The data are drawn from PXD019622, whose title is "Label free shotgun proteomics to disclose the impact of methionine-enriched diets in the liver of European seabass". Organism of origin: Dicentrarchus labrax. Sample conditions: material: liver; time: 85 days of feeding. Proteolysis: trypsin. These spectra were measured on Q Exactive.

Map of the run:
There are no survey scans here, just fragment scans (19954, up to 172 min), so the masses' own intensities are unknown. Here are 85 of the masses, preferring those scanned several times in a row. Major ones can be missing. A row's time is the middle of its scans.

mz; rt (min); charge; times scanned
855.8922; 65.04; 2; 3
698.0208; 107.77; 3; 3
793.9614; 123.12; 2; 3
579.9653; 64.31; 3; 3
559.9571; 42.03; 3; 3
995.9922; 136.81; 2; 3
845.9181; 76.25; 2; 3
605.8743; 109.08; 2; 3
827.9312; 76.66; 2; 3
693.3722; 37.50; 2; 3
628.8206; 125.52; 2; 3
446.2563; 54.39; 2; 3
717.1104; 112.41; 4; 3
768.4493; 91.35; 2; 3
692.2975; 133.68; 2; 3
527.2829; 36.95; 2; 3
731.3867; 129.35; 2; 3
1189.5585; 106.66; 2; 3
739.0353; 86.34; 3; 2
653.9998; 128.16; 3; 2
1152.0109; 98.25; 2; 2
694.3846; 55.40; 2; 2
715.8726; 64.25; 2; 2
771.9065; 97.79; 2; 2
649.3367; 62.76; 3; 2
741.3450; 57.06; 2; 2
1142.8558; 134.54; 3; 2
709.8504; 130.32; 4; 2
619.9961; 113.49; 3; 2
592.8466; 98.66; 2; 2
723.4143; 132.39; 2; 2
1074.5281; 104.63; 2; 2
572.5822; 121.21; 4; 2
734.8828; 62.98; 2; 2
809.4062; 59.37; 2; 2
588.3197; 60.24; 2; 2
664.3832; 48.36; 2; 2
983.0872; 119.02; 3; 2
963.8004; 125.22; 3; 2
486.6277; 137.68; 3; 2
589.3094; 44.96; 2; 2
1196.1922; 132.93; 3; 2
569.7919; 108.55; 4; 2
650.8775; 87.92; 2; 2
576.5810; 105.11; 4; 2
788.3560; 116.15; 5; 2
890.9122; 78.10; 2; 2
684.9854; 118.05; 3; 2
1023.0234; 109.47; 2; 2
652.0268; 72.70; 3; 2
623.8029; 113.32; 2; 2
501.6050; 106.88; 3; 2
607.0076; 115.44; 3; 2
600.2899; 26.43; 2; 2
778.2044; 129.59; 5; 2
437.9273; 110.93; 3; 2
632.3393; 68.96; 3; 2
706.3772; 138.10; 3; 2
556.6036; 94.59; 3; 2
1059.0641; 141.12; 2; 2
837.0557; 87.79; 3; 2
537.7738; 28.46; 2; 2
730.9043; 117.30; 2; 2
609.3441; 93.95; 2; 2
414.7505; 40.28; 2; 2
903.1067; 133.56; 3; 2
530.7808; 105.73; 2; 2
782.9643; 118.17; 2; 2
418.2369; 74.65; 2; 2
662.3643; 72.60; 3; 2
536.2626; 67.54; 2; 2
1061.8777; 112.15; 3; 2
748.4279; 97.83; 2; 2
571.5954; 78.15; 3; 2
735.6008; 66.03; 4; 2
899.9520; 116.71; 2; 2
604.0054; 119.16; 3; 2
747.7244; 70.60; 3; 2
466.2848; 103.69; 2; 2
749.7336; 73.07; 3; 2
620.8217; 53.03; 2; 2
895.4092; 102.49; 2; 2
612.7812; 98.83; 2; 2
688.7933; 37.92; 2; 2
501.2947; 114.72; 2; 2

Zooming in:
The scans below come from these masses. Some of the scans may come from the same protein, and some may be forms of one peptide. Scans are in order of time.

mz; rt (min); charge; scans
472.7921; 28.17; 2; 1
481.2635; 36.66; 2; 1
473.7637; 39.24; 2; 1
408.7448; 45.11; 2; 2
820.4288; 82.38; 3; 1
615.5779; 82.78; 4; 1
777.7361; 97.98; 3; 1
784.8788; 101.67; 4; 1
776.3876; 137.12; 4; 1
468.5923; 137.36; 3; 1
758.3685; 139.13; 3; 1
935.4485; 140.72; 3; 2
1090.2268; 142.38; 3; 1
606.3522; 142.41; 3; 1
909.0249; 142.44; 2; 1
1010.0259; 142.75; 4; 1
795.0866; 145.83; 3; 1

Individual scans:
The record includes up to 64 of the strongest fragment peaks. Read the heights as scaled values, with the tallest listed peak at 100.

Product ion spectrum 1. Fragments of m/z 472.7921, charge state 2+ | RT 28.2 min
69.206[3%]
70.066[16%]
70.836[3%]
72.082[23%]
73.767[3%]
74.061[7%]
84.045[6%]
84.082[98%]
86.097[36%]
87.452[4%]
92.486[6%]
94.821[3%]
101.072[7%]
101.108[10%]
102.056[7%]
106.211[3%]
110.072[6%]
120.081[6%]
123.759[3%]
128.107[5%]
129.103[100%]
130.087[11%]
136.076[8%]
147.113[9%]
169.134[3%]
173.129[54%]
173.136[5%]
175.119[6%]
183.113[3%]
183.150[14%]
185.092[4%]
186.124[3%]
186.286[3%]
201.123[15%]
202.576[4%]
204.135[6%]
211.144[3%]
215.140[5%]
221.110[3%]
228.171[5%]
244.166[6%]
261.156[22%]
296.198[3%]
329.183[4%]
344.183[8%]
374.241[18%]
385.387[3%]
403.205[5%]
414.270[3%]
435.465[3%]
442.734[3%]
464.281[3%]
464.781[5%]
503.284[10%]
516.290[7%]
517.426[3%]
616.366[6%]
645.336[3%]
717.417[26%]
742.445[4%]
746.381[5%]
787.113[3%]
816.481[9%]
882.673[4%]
Peak labels: 147.113: y1 +K; 204.135: y2 +G; 261.156: y3 +G; 374.241: y4 +L; 503.284: y5 +E; 616.366: y6 +L; 717.417: y7 +T; 816.481: y8 +V; 228.171: b2 +KV; 129.103: y1-H2O; 130.087: y1-NH3; 186.124: y2-H2O; 211.144: b2-NH3; 101.108: a1; 464.281: p-NH3++; 344.183: internal TLE; 72.082: immonium V; 74.061: immonium T; 84.045: immonium E-H2O; 84.082: immonium K-NH3; 86.097: immonium L/I; 102.056: immonium E
Top candidate: KVTLELGGK (confident)

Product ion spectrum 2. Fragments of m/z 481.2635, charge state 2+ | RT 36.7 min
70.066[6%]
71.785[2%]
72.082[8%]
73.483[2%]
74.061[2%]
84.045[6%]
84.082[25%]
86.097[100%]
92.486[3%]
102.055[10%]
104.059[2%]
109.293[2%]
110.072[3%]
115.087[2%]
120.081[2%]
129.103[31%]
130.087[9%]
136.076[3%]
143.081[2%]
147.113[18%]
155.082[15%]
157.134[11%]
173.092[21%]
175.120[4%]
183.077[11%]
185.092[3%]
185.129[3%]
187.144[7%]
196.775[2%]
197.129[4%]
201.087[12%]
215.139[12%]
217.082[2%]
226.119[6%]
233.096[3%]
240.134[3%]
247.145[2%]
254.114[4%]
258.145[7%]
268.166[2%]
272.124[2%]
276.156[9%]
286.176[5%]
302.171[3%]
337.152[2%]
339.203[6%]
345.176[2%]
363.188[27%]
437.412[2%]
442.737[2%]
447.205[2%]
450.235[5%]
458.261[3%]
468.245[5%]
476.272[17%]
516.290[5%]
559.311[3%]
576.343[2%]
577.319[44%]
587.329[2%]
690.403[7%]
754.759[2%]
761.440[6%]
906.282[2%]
Peak labels: 147.113: y1 +K; 276.156: y2 +E; 363.188: y3 +S; 476.272: y4 +L; 577.319: y5 +T; 690.403: y6 +L; 761.440: y7 +A; 201.087: b2 +EA; 272.124: b3 +A; 129.103: y1-H2O; 130.087: y1-NH3; 258.145: y2-H2O; 345.176: y3-H2O; 458.261: y4-H2O; 559.311: y5-H2O; 183.077: b2-H2O; 254.114: b3-H2O; 468.245: b5-H2O; 102.055: a1; 173.092: a2; 115.087: internal AA-CO; 143.081: internal AA; 157.134: internal AL-CO; 185.129: internal AL; 187.144: internal LT-CO; 197.129: internal LT-H2O; 215.139: internal LT; 217.082: internal SE; 268.166: internal ALT-H2O; 286.176: internal ALT; 302.171: internal TLS; 74.061: immonium T; 84.045: immonium E-H2O; 84.082: immonium K-NH3; 86.097: immonium L/I
Top candidate: EAALTLSEK (confident)

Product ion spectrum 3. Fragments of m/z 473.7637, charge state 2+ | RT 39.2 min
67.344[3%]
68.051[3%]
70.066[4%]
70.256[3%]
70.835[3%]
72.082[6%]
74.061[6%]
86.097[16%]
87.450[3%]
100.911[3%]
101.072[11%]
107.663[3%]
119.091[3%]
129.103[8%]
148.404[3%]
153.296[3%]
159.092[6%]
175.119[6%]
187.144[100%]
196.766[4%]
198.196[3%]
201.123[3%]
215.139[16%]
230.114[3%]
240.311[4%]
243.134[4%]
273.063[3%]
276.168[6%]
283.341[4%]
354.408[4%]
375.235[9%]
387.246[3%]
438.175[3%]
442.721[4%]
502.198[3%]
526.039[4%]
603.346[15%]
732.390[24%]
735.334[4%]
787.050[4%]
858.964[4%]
Peak labels: 175.119: y1 +R; 276.168: y2 +T; 375.235: y3 +V; 603.346: y5 +EV; 732.390: y6 +E; 215.139: b2 +TL; 74.061: a1; 187.144: a2; 201.123: internal VT; 243.134: internal LE; 72.082: immonium V; 86.097: immonium L/I
Top candidate: TLEEVVTR (confident)

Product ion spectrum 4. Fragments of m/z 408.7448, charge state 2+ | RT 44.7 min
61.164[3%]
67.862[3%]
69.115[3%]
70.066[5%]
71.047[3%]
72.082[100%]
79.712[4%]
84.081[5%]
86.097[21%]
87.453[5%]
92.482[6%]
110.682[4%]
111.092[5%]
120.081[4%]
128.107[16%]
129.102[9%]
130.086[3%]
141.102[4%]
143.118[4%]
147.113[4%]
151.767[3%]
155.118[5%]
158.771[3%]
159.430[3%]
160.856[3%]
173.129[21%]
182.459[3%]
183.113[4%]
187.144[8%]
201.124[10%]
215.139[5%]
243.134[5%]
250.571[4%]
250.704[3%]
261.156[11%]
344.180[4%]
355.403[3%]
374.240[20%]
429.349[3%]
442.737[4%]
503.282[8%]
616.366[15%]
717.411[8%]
Against scan 1, this peptide measures about 128.09 Da lighter. Recurring here: that scan's y1, y3, y4, y5, y6 and y7.
Peak labels: 147.113: y1 +K; 261.156: y3 +GG; 374.240: y4 +L; 503.282: y5 +E; 616.366: y6 +L; 717.411: y7 +T; 201.124: b2 +VT; 129.102: y1-H2O; 130.086: y1-NH3; 183.113: b2-H2O; 173.129: a2; 187.144: internal TL-CO; 215.139: internal TL; 243.134: internal LE; 344.180: internal TLE; 72.082: immonium V; 84.081: immonium K-NH3; 86.097: immonium L/I
Top candidate: VTLELGGK (probable)

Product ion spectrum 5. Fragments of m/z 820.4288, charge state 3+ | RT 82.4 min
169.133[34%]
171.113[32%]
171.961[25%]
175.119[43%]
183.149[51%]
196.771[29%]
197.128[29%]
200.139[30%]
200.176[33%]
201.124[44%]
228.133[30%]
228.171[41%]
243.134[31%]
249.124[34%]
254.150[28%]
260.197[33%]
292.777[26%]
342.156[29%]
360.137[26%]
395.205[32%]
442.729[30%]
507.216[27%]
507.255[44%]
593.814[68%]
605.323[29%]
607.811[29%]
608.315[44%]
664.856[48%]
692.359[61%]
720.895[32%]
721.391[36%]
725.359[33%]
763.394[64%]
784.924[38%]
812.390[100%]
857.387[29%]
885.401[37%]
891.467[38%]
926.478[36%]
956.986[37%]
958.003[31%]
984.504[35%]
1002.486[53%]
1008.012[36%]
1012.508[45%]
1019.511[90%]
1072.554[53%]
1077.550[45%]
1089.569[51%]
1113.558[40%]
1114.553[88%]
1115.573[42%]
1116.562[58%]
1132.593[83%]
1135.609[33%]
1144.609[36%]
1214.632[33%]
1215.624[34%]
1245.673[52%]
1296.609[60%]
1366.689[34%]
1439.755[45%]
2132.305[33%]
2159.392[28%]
Peak labels: 260.197: y2 +LK; 605.323: y6; 692.359: y7 +S; 763.394: y8 +A; 1019.511: y10 +QQ; 1132.593: y11 +I; 1245.673: y12 +L; 1439.755: y14 +GH; 956.986: y19++; 1116.562: y22++ +AFT; 228.171: b2 +KV; 1077.550: b11; 607.811: b12++ +H; 720.895: b14++ +LI; 784.924: b15++ +Q; 1002.486: y10-NH3; 1115.573: y11-NH3; 200.176: a2; 721.391: b14++ isotope
Top candidate: KVAFTGSTEVGHLIQQASGSSNLK (probable)

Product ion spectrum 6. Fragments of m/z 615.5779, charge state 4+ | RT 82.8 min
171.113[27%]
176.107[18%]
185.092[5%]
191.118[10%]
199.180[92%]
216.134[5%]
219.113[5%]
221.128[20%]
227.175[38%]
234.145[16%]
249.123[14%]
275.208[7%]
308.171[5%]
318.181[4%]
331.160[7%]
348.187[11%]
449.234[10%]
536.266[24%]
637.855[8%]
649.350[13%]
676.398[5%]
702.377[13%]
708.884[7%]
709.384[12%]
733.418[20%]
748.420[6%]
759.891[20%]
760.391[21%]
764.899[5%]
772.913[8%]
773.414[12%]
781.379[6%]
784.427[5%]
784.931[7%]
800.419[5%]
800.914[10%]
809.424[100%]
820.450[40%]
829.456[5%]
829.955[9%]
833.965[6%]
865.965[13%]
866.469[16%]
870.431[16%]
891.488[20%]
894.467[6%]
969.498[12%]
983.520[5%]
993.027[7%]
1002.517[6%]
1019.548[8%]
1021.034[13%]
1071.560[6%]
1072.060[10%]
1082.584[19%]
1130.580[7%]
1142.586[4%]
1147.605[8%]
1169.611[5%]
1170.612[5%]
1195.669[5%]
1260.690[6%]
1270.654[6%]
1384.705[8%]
Peak labels: 275.208: y2 +KK; 676.398: y6; 733.418: y7 +G; 820.450: y8 +S; 891.488: y9 +A; 1019.548: y10 +Q; 1147.605: y11 +Q; 1260.690: y12 +I; 784.427: y15++ +GHL; 833.965: y16++ +V; 1021.034: y20++; 1071.560: y21++ +T; 171.113: b2 +VA; 318.181: b3 +F; 1002.517: y10-NH3; 1130.580: y11-NH3; 983.520: y19-H2O++; 308.171: internal GHL; 784.931: y15++ isotope; 1072.060: y21++ isotope
Top candidate: VAFTGSTEVGHLIQQASGSSNLKK (confident)

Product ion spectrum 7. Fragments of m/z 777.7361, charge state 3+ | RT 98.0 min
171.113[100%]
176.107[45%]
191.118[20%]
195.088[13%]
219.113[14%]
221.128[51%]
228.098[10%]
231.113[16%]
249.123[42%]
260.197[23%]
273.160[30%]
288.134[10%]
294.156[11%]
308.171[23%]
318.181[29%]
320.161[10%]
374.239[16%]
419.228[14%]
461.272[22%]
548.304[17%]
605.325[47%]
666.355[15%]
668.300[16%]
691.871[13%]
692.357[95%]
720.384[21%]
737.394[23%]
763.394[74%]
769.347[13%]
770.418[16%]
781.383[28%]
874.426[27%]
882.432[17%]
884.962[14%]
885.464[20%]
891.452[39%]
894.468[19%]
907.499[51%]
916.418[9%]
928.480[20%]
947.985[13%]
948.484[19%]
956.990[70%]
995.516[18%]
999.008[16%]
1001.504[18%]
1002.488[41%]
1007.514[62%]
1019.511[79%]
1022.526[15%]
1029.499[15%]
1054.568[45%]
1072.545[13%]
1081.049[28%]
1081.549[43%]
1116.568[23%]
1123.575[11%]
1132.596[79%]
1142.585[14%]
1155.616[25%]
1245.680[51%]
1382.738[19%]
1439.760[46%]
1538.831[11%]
Relative to scan 5, this peptide measures about 128.08 Da lighter. Shared peaks include that scan's y7, y8, y10, y11, y12, y14, y19++ and y22++.
Peak labels: 260.197: y2 +LK; 374.239: y3 +N; 461.272: y4 +S; 548.304: y5 +S; 605.325: y6 +G; 692.357: y7 +S; 763.394: y8 +A; 891.452: y9 +Q; 1019.511: y10 +Q; 1132.596: y11 +I; 1245.680: y12 +L; 1382.738: y13 +H; 691.871: y13++; 1439.760: y14 +G; 720.384: y14++; 1538.831: y15 +V; 884.962: y17++ +TE; 928.480: y18++ +S; 956.990: y19++ +G; 1007.514: y20++ +T; 1081.049: y21++ +F; 1116.568: y22++ +A; 171.113: b2 +VA; 318.181: b3 +F; 419.228: b4 +T; 1001.504: y10-H2O; 1002.488: y10-NH3; 947.985: y19-H2O++; 948.484: y19-NH3++; 999.008: y20-NH3++; 874.426: b9-H2O; 191.118: internal AF-CO; 195.088: internal GH; 219.113: internal AF; 221.128: internal FT-CO; 231.113: internal FT-H2O; 249.123: internal FT; 294.156: internal VGH; 308.171: internal GHL; 320.161: internal AFT; 885.464: y17++ isotope; 1081.549: y21++ isotope
Top candidate: VAFTGSTEVGHLIQQASGSSNLK (confident)
Probable co-eluting peptide: ANNTTFGLASGVFTR/2 at m/z 778.40, with 666.355: y6; 737.394: y7; 907.499: y9; 1054.568: y10; 1155.616: y11

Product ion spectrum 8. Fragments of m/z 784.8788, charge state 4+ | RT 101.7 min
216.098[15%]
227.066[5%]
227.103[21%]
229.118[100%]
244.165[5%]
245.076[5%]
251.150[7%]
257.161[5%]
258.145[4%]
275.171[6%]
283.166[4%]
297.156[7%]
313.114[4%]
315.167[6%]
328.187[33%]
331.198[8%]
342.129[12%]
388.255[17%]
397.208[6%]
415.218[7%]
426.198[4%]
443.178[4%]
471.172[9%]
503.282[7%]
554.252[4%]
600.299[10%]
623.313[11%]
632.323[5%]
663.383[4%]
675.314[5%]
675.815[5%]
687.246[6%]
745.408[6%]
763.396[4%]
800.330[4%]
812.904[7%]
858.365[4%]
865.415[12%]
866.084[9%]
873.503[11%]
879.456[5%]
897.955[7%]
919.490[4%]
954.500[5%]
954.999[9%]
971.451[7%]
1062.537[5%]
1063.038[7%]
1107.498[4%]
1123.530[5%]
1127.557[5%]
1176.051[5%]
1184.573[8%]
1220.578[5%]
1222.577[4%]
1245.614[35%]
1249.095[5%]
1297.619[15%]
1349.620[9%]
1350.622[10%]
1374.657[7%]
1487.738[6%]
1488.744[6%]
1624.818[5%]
Peak labels: 275.171: y2 +QK; 388.255: y3 +L; 503.282: y4 +D; 632.323: y5 +E; 745.408: y6 +L; 873.503: y7 +K; 1245.614: y10 +PC(+57.02)D; 623.313: y10++; 1374.657: y11 +E; 1487.738: y12 +L; 812.904: y13++ +H; 897.955: y15++ +GL; 954.500: y16++ +L; 1062.537: y18++ +SE; 1184.573: y20++ +DE; 1249.095: y21++ +E; 1297.619: y22++ +P; 865.415: y22+++; 229.118: b2 +DI; 328.187: b3 +V; 415.218: b4 +S; 257.161: y2-H2O; 258.145: y2-NH3; 1176.051: y20-NH3++; 397.208: b4-H2O; 216.098: internal SQ; 227.066: internal ED-H2O; 227.103: internal PE; 245.076: internal ED; 251.150: internal LH; 297.156: internal VSQ-H2O; 315.167: internal VSQ; 342.129: internal PED; 471.172: internal PEDE; 687.246: internal PEDESE; 954.999: y16++ isotope; 1063.038: y18++ isotope; 1488.744: y12 isotope
Top candidate: DIVSQPEDESELGLHLEPC(+57.02)DKLEDLQK (confident)

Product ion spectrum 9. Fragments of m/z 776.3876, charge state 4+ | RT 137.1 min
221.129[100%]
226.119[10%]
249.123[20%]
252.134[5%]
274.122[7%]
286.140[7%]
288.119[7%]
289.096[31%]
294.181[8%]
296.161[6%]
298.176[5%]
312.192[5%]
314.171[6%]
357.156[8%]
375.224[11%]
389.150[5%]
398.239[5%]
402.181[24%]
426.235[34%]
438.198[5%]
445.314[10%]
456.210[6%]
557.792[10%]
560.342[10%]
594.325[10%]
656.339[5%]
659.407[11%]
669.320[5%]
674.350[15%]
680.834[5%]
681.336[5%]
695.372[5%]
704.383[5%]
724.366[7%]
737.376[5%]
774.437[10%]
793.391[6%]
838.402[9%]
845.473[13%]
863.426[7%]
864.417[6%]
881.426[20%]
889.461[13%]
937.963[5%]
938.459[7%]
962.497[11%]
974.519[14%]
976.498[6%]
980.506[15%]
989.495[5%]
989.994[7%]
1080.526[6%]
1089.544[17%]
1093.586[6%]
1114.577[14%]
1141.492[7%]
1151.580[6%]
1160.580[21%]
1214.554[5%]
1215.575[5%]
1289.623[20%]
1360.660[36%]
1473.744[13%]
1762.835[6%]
Peak labels: 445.314: y4; 560.342: y5 +D; 659.407: y6 +V; 774.437: y7 +D; 845.473: y8 +A; 974.519: y9 +E; 1089.544: y10 +D; 1160.580: y11 +A; 1289.623: y12 +E; 1360.660: y13 +A; 680.834: y13++; 1473.744: y14 +I; 737.376: y14++; 881.426: y16++ +C(+57.02)Q; 937.963: y17++ +I; 1080.526: y20++ +GEV; 249.123: b2 +TF; 674.350: b6; 656.339: b6-H2O; 221.129: a2; 274.122: internal IC(+57.02); 286.140: internal GEV; 288.119: internal TGE; 289.096: internal C(+57.02)Q; 294.181: internal PTI-H2O; 296.161: internal IAE-H2O; 312.192: internal PTI; 314.171: internal IAE; 402.181: internal IC(+57.02)Q; 426.235: internal PTIN; 456.210: internal PATGE; 594.325: internal PTINPA; 681.336: y13++ isotope; 938.459: y17++ isotope
Top candidate: TFPTINPATGEVIC(+57.02)QIAEADEADVDKAVK (confident)

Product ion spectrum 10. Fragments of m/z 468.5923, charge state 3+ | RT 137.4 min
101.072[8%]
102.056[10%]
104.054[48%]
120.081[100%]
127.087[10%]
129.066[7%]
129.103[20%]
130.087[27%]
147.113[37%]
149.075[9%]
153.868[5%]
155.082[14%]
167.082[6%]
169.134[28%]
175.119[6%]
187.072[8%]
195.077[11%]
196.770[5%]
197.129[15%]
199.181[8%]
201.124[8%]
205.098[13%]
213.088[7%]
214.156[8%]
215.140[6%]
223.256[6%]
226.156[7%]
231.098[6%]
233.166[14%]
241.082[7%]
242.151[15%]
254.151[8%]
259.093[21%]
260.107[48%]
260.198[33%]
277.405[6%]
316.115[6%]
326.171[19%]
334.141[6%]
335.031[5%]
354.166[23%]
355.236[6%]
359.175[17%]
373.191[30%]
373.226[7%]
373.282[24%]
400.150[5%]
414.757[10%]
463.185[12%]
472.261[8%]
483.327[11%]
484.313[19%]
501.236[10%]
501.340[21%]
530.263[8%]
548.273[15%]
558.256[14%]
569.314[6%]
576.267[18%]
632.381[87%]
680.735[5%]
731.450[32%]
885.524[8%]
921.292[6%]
Peak labels: 147.113: y1 +K; 260.198: y2 +L; 373.282: y3 +I; 501.340: y4 +Q; 632.381: y5 +M; 731.450: y6 +V; 414.757: y7++ +P; 885.524: y8 +G; 259.093: b2 +EE; 576.267: b5 +IFG; 129.103: y1-H2O; 130.087: y1-NH3; 483.327: y4-H2O; 484.313: y4-NH3; 241.082: b2-H2O; 354.166: b3-H2O; 501.236: b4-H2O; 558.256: b5-H2O; 102.056: a1; 231.098: a2; 548.273: a5; 127.087: internal GP-CO; 155.082: internal GP; 169.134: internal PV-CO; 197.129: internal PV; 205.098: internal FG; 214.156: internal QI-CO; 242.151: internal QI; 254.151: internal GPV; 260.107: internal MQ; 355.236: internal QIL; 359.175: internal VMQ; 373.191: internal MQI; 472.261: internal VMQI; 569.314: internal PVMQI; 101.072: immonium Q; 104.054: immonium M; 120.081: immonium F
Top candidate: EEIFGPVMQILK (confident)

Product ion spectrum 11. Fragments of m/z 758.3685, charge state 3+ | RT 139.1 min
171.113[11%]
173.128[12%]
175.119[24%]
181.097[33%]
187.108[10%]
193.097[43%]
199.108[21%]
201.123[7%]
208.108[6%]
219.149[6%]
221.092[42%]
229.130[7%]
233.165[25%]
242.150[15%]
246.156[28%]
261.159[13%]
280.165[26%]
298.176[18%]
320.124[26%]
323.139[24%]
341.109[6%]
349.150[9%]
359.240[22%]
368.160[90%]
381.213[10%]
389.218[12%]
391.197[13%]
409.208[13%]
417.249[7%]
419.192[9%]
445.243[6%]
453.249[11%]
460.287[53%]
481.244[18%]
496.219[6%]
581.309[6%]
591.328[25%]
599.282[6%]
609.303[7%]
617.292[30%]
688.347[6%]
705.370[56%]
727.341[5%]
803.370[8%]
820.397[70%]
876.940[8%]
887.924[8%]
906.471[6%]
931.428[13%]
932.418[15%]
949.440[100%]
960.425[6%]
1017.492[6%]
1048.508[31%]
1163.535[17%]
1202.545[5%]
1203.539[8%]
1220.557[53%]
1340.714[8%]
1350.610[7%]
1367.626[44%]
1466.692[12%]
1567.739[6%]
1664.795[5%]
Peak labels: 175.119: y1 +R; 246.156: y2 +A; 359.240: y3 +I; 460.287: y4 +T; 591.328: y5 +M; 705.370: y6 +N; 820.397: y7 +D; 949.440: y8 +E; 1048.508: y9 +V; 1163.535: y10 +D; 1220.557: y11 +G; 1367.626: y12 +F; 1466.692: y13 +V; 1567.739: y14 +T; 1664.795: y15 +P; 221.092: b2 +GY; 368.160: b3 +F; 481.244: b4 +I; 609.303: b5 +Q; 906.471: b8 +PTV; 229.130: y2-NH3; 803.370: y7-NH3; 931.428: y8-H2O; 932.418: y8-NH3; 1202.545: y11-H2O; 1203.539: y11-NH3; 1350.610: y12-NH3; 887.924: y16-H2O++; 688.347: b6-H2O; 193.097: a2; 453.249: a4; 581.309: a5; 171.113: internal PT-CO; 173.128: internal TV-CO; 181.097: internal PT-H2O; 199.108: internal PT; 201.123: internal TV; 233.165: internal FI-CO; 242.150: internal IQ; 261.159: internal FI; 280.165: internal PTV-H2O; 298.176: internal PTV; 320.124: internal FGD; 389.218: internal FIQ; 419.192: internal VFGD; 445.243: internal PTVF; 617.292: internal PTVFGD
Top candidate: GYFIQPTVFGDVEDNMTIAR (confident)

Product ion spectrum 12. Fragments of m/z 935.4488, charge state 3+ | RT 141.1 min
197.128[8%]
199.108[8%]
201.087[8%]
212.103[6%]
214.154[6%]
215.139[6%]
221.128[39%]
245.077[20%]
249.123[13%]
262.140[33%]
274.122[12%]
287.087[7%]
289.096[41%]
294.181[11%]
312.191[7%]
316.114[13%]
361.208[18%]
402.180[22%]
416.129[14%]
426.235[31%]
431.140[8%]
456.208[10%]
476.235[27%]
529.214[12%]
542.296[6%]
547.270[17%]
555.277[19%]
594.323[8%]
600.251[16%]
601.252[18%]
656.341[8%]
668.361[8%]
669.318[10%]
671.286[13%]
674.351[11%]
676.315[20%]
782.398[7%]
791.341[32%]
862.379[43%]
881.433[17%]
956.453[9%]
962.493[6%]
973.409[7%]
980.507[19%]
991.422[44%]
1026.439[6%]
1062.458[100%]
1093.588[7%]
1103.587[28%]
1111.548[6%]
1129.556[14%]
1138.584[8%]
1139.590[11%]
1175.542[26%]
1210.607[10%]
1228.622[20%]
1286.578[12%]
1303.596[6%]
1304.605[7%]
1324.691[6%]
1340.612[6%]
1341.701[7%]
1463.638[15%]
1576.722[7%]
Compared with scan 9, the neutral mass is about 298.20 Da lighter. Recurring here: scan 9's b2 and b6. Shifted by that mass: scan 9's y5 to 262.140 (y2 here), y6 to 361.208 (y3 here), y7 to 476.235 (y4 here), y8 to 547.270 (y5 here), y9 to 676.315 (y6 here).
Peak labels: 262.140: y2 +DK; 361.208: y3 +V; 476.235: y4 +D; 547.270: y5 +A; 676.315: y6 +E; 791.341: y7 +D; 862.379: y8 +A; 991.422: y9 +E; 1062.458: y10 +A; 1175.542: y11 +I; 1303.596: y12 +Q; 1463.638: y13 +C(+57.02); 1576.722: y14 +I; 249.123: b2 +TF; 674.351: b6; 1129.556: b11; 1228.622: b12 +V; 1341.701: b13 +I; 973.409: y9-H2O; 1286.578: y12-NH3; 542.296: b5-H2O; 656.341: b6-H2O; 1111.548: b11-H2O; 1210.607: b12-H2O; 221.128: a2; 197.128: internal TI-H2O; 199.108: internal PT; 201.087: internal AE; 212.103: internal NP; 215.139: internal TI; 245.077: internal DE; 274.122: internal IC(+57.02); 289.096: internal C(+57.02)Q; 294.181: internal PTI-H2O; 312.191: internal PTI; 316.114: internal EAD; 402.180: internal IC(+57.02)Q; 426.235: internal PTIN; 431.140: internal DEAD; 456.208: internal PATGE; 555.277: internal PATGEV; 594.323: internal PTINPA; 1304.605: y12 isotope
Top candidate: TFPTINPATGEVIC(+57.02)QIAEADEADVDK (confident)

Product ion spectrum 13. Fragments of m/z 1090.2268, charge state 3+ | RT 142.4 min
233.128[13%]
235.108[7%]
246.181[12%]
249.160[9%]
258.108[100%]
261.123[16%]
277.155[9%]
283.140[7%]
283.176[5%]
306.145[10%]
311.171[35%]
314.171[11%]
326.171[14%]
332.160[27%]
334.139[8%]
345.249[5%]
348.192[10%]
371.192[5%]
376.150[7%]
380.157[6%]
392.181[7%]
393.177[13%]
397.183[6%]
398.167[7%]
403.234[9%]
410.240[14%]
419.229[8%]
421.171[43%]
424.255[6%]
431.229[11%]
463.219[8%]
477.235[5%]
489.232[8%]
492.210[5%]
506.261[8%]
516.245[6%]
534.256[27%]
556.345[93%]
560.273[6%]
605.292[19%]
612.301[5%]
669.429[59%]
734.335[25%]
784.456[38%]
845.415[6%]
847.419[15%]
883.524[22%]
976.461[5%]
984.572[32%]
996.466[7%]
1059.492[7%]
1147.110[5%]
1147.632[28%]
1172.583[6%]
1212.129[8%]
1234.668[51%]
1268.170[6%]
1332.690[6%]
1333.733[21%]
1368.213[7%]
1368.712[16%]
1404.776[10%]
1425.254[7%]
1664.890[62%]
Peak labels: 246.181: y2 +VK; 345.249: y3 +V; 556.345: y5 +PN; 669.429: y6 +L; 784.456: y7 +D; 883.524: y8 +V; 984.572: y9 +T; 1147.632: y10 +Y; 1234.668: y11 +S; 1333.733: y12 +V; 1404.776: y13 +A; 1664.890: y15 +PY; 1147.110: y21++; 1268.170: y23++ +LE; 1332.690: y24++ +E; 1368.213: y25++ +A; 258.108: b3 +DAA; 421.171: b4 +Y; 534.256: b5 +L; 605.292: b6 +A; 734.335: b7 +E; 847.419: b8 +L; 976.461: b9 +E; 516.245: b5-H2O; 1059.492: b10-H2O; 1172.583: b11-H2O; 393.177: a4; 506.261: a5; 233.128: internal PY-CO; 235.108: internal AY; 249.160: internal YL-CO; 261.123: internal PY; 277.155: internal YL; 283.176: internal GKP; 306.145: internal AAY; 311.171: internal PNV; 314.171: internal LAE; 326.171: internal DLP; 332.160: internal PYA; 348.192: internal AYL; 410.240: internal PNVV; 419.229: internal AAYL; 424.255: internal LPNV; 431.229: internal PYAV; 477.235: internal YLAE; 1368.712: y25++ isotope
Top candidate: DAAYLAELETLDNGKPYAVSYTVDLPNVVK (confident)

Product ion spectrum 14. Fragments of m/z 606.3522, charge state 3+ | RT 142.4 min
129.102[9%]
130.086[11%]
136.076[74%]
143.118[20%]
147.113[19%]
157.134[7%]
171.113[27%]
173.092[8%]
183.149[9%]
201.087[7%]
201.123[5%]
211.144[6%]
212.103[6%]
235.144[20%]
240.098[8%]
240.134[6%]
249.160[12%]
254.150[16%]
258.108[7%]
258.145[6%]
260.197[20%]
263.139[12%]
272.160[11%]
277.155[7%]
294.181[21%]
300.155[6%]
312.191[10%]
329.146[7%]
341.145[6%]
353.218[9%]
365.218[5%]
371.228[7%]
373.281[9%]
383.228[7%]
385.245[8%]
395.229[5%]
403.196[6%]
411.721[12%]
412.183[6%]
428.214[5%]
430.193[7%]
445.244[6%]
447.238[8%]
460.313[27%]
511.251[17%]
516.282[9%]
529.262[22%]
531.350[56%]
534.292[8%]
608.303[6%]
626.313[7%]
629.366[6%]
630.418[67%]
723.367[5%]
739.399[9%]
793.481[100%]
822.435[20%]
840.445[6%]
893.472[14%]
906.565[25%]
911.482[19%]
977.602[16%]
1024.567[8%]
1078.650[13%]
Peak labels: 147.113: y1 +K; 260.197: y2 +I; 373.281: y3 +L; 460.313: y4 +S; 531.350: y5 +A; 630.418: y6 +V; 793.481: y7 +Y; 906.565: y8 +L; 977.602: y9 +A; 1078.650: y10 +T; 171.113: b2 +VA; 300.155: b3 +E; 428.214: b4 +Q; 529.262: b5 +T; 626.313: b6 +P; 739.399: b7 +L; 840.445: b8 +T; 911.482: b9 +A; 1024.567: b10 +L; 129.102: y1-H2O; 130.086: y1-NH3; 511.251: b5-H2O; 608.303: b6-H2O; 822.435: b8-H2O; 893.472: b9-H2O; 143.118: a2; 272.160: a3; 173.092: internal TA; 183.149: internal PL-CO; 201.087: internal AE; 201.123: internal SL; 211.144: internal PL; 235.144: internal YV-CO; 240.098: internal EQ-H2O; 240.134: internal VAS-H2O; 249.160: internal LY-CO; 258.108: internal EQ; 258.145: internal VAS; 263.139: internal YV; 277.155: internal LY; 294.181: internal TPL-H2O; 312.191: internal TPL; 329.146: internal AEQ; 371.228: internal VASL; 383.228: internal PLTA; 385.245: internal ASLI; 430.193: internal AEQT; 136.076: immonium Y
Top candidate: VAEQTPLTALYVASLIK (confident)

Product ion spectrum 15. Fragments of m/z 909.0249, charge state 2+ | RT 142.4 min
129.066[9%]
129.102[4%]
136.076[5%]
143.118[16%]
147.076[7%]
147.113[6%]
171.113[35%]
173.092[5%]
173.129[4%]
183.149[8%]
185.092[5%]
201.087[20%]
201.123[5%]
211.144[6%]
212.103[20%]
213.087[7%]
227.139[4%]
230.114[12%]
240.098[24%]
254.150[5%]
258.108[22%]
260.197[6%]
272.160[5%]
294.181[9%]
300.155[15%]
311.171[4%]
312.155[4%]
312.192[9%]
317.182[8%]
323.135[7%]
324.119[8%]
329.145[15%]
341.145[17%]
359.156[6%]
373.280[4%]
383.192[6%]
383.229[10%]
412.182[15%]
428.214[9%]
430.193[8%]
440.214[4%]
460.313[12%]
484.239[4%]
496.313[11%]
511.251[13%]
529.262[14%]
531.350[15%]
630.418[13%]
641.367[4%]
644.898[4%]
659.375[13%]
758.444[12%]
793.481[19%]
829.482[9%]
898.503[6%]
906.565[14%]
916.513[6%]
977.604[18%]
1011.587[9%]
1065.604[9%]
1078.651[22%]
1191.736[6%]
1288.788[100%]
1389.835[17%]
Same neutral mass as scan 14, at another charge and at about the same time. Shared peaks include scan 14's y3, y4, y5, y6, y7, y8, y9 and y10.
Peak labels: 147.113: y1 +K; 260.197: y2 +I; 373.280: y3 +L; 460.313: y4 +S; 531.350: y5 +A; 630.418: y6 +V; 793.481: y7 +Y; 906.565: y8 +L; 977.604: y9 +A; 1078.651: y10 +T; 1191.736: y11 +L; 1288.788: y12 +P; 644.898: y12++; 1389.835: y13 +T; 171.113: b2 +VA; 300.155: b3 +E; 428.214: b4 +Q; 529.262: b5 +T; 129.102: y1-H2O; 511.251: b5-H2O; 143.118: a2; 272.160: a3; 173.092: internal TA; 173.129: internal SL-CO; 183.149: internal PL-CO; 201.087: internal AE; 201.123: internal SL; 211.144: internal PL; 212.103: internal QT-H2O; 230.114: internal QT; 240.098: internal EQ-H2O; 258.108: internal EQ; 294.181: internal TPL-H2O; 312.192: internal TPL; 329.145: internal AEQ; 341.145: internal EQT-H2O; 359.156: internal EQT; 383.229: internal PLTA; 430.193: internal AEQT; 496.313: internal PLTAL; 659.375: internal PLTALY; 136.076: immonium Y
Top candidate: VAEQTPLTALYVASLIK (confident)

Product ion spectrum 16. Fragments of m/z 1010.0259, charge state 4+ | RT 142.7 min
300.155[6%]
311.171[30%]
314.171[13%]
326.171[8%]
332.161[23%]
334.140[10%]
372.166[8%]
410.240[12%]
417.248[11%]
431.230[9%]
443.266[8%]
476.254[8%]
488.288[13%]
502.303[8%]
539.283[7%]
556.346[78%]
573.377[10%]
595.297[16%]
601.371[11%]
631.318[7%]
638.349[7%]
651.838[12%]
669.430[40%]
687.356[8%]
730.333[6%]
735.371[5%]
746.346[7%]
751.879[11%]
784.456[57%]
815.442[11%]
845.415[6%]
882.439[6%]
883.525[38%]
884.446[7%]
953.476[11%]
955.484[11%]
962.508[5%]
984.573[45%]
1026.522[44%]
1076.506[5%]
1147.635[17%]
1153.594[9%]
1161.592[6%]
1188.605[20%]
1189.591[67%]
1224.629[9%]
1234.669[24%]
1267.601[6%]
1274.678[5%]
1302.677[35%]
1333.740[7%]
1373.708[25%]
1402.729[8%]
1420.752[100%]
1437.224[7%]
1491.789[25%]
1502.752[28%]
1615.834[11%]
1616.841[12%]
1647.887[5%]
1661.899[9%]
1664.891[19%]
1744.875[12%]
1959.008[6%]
Against scan 13, the neutral mass is about 768.42 Da heavier. Recurring here: that scan's y6, y7, y8, y9, y10, y11, y12 and y15. Shifted by that mass: that scan's b3 to 1026.522 (b10 here), b4 to 1189.591 (b11 here), b5 to 1302.677 (b12 here), b6 to 1373.708 (b13 here), b7 to 1502.752 (b14 here).
Peak labels: 556.346: y5; 669.430: y6 +L; 784.456: y7 +D; 883.525: y8 +V; 984.573: y9 +T; 1147.635: y10 +Y; 1234.669: y11 +S; 1333.740: y12 +V; 1664.891: y15 +PYA; 300.155: b3 +LAD; 884.446: b8; 955.484: b9 +A; 1026.522: b10 +A; 1189.591: b11 +Y; 595.297: b11++; 1302.677: b12 +L; 651.838: b12++; 1373.708: b13 +A; 687.356: b13++; 1502.752: b14 +E; 751.879: b14++; 1615.834: b15 +L; 1744.875: b16 +E; 1959.008: b18 +TL; 1437.224: b27-NH3++; 1161.592: a11; 1274.678: a12; 311.171: internal PNV; 314.171: internal AIE; 326.171: internal DLP; 332.161: internal PYA; 410.240: internal PNVV; 431.230: internal PYAV; 1616.841: b15 isotope
Top candidate: LADAIERDAAYLAELETLDNGKPYAVSYTVDLPNVVK (confident)

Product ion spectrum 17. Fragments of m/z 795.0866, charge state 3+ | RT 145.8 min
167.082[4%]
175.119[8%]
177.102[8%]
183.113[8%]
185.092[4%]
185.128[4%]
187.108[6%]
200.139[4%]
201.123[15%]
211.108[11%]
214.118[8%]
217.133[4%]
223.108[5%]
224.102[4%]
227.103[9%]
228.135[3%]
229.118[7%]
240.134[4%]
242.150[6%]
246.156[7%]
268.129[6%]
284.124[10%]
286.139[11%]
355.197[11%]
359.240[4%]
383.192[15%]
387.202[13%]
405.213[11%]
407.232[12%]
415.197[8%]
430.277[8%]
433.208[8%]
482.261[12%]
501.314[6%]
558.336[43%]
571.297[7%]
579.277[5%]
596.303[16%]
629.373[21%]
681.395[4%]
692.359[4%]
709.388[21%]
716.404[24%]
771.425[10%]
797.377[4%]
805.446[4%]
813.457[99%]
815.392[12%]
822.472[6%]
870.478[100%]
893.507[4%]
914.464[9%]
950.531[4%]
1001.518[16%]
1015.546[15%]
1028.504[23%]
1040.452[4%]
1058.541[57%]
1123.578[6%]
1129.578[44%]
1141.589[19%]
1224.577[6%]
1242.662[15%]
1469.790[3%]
Peak labels: 175.119: y1 +R; 246.156: y2 +A; 359.240: y3 +I; 430.277: y4 +A; 501.314: y5 +A; 558.336: y6 +G; 629.373: y7 +A; 716.404: y8 +S; 813.457: y9 +P; 407.232: y9++; 870.478: y10 +G; 1001.518: y11 +M; 1058.541: y12 +G; 1129.578: y13 +A; 1242.662: y14 +L; 1469.790: y16 +NI; 229.118: b2 +EV; 286.139: b3 +G; 433.208: b4 +F; 815.392: b8; 914.464: b9 +V; 1028.504: b10 +N; 1141.589: b11 +I; 211.108: b2-H2O; 268.129: b3-H2O; 415.197: b4-H2O; 797.377: b8-H2O; 1123.578: b11-H2O; 201.123: a2; 405.213: a4; 167.082: internal PS-H2O; 185.092: internal PS; 185.128: internal LA; 200.139: internal NI-CO; 214.118: internal VN; 227.103: internal PE; 228.135: internal NI; 242.150: internal LAG; 284.124: internal PEG; 383.192: internal PEGV; 482.261: internal PEGVV; 596.303: internal PEGVVN
Top candidate: EVGFPEGVVNILAGMGPSAGAAIAR (confident)

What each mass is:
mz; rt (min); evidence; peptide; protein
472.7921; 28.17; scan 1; KVTLELGGK; aldehyde dehydrogenase (NAD(+)) (A0A8C4I7D7)
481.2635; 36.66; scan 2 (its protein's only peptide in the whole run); EAALTLSEK; E2IG5 (rests on one peptide)
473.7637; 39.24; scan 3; TLEEVVTR; aldehyde dehydrogenase (NAD(+)) (A0A8C4I7D7)
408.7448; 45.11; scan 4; VTLELGGK; aldehyde dehydrogenase (NAD(+)) (A0A8C4I7D7)
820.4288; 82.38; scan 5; KVAFTGSTEVGHLIQQASGSSNLK; aldehyde dehydrogenase (NAD(+)) (A0A8C4I7D7)
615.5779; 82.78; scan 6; VAFTGSTEVGHLIQQASGSSNLKK; aldehyde dehydrogenase (NAD(+)) (A0A8C4I7D7)
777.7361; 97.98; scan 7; VAFTGSTEVGHLIQQASGSSNLK; aldehyde dehydrogenase (NAD(+)) (A0A8C4I7D7)
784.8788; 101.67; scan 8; DIVSQPEDESELGLHLEPC(+57.02)DKLEDLQK; XRCC6
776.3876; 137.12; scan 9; TFPTINPATGEVIC(+57.02)QIAEADEADVDKAVK; aldehyde dehydrogenase (NAD(+)) (A0A8C4I7D7)
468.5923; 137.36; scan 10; EEIFGPVMQILK; aldehyde dehydrogenase (NAD(+)) (A0A8C4I7D7)
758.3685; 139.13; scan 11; GYFIQPTVFGDVEDNMTIAR; aldehyde dehydrogenase (NAD(+)) (A0A8C4I7D7)
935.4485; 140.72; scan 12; TFPTINPATGEVIC(+57.02)QIAEADEADVDK; aldehyde dehydrogenase (NAD(+)) (A0A8C4I7D7)
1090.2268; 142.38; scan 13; DAAYLAELETLDNGKPYAVSYTVDLPNVVK; aldehyde dehydrogenase (NAD(+)) (A0A8C4I7D7)
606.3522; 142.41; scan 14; VAEQTPLTALYVASLIK; aldehyde dehydrogenase (NAD(+)) (A0A8C4I7D7)
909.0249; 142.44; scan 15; VAEQTPLTALYVASLIK; aldehyde dehydrogenase (NAD(+)) (A0A8C4I7D7)
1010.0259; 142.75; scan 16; LADAIERDAAYLAELETLDNGKPYAVSYTVDLPNVVK; aldehyde dehydrogenase (NAD(+)) (A0A8C4I7D7)
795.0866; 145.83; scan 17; EVGFPEGVVNILAGMGPSAGAAIAR; aldehyde dehydrogenase (NAD(+)) (A0A8C4I7D7)

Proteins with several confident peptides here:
- Scans 1, 3, 4, 5, 6, 7, 9, 10, 11, 12, 13, 14, 15, 16 and 17: 14 peptides of aldehyde dehydrogenase (NAD(+)) (LOC127367446, A0A8C4I7D7). These scans cover residues 90-118, 145-181, 247-288, 294-326, 432-463 and 466-473 of its 554 residues.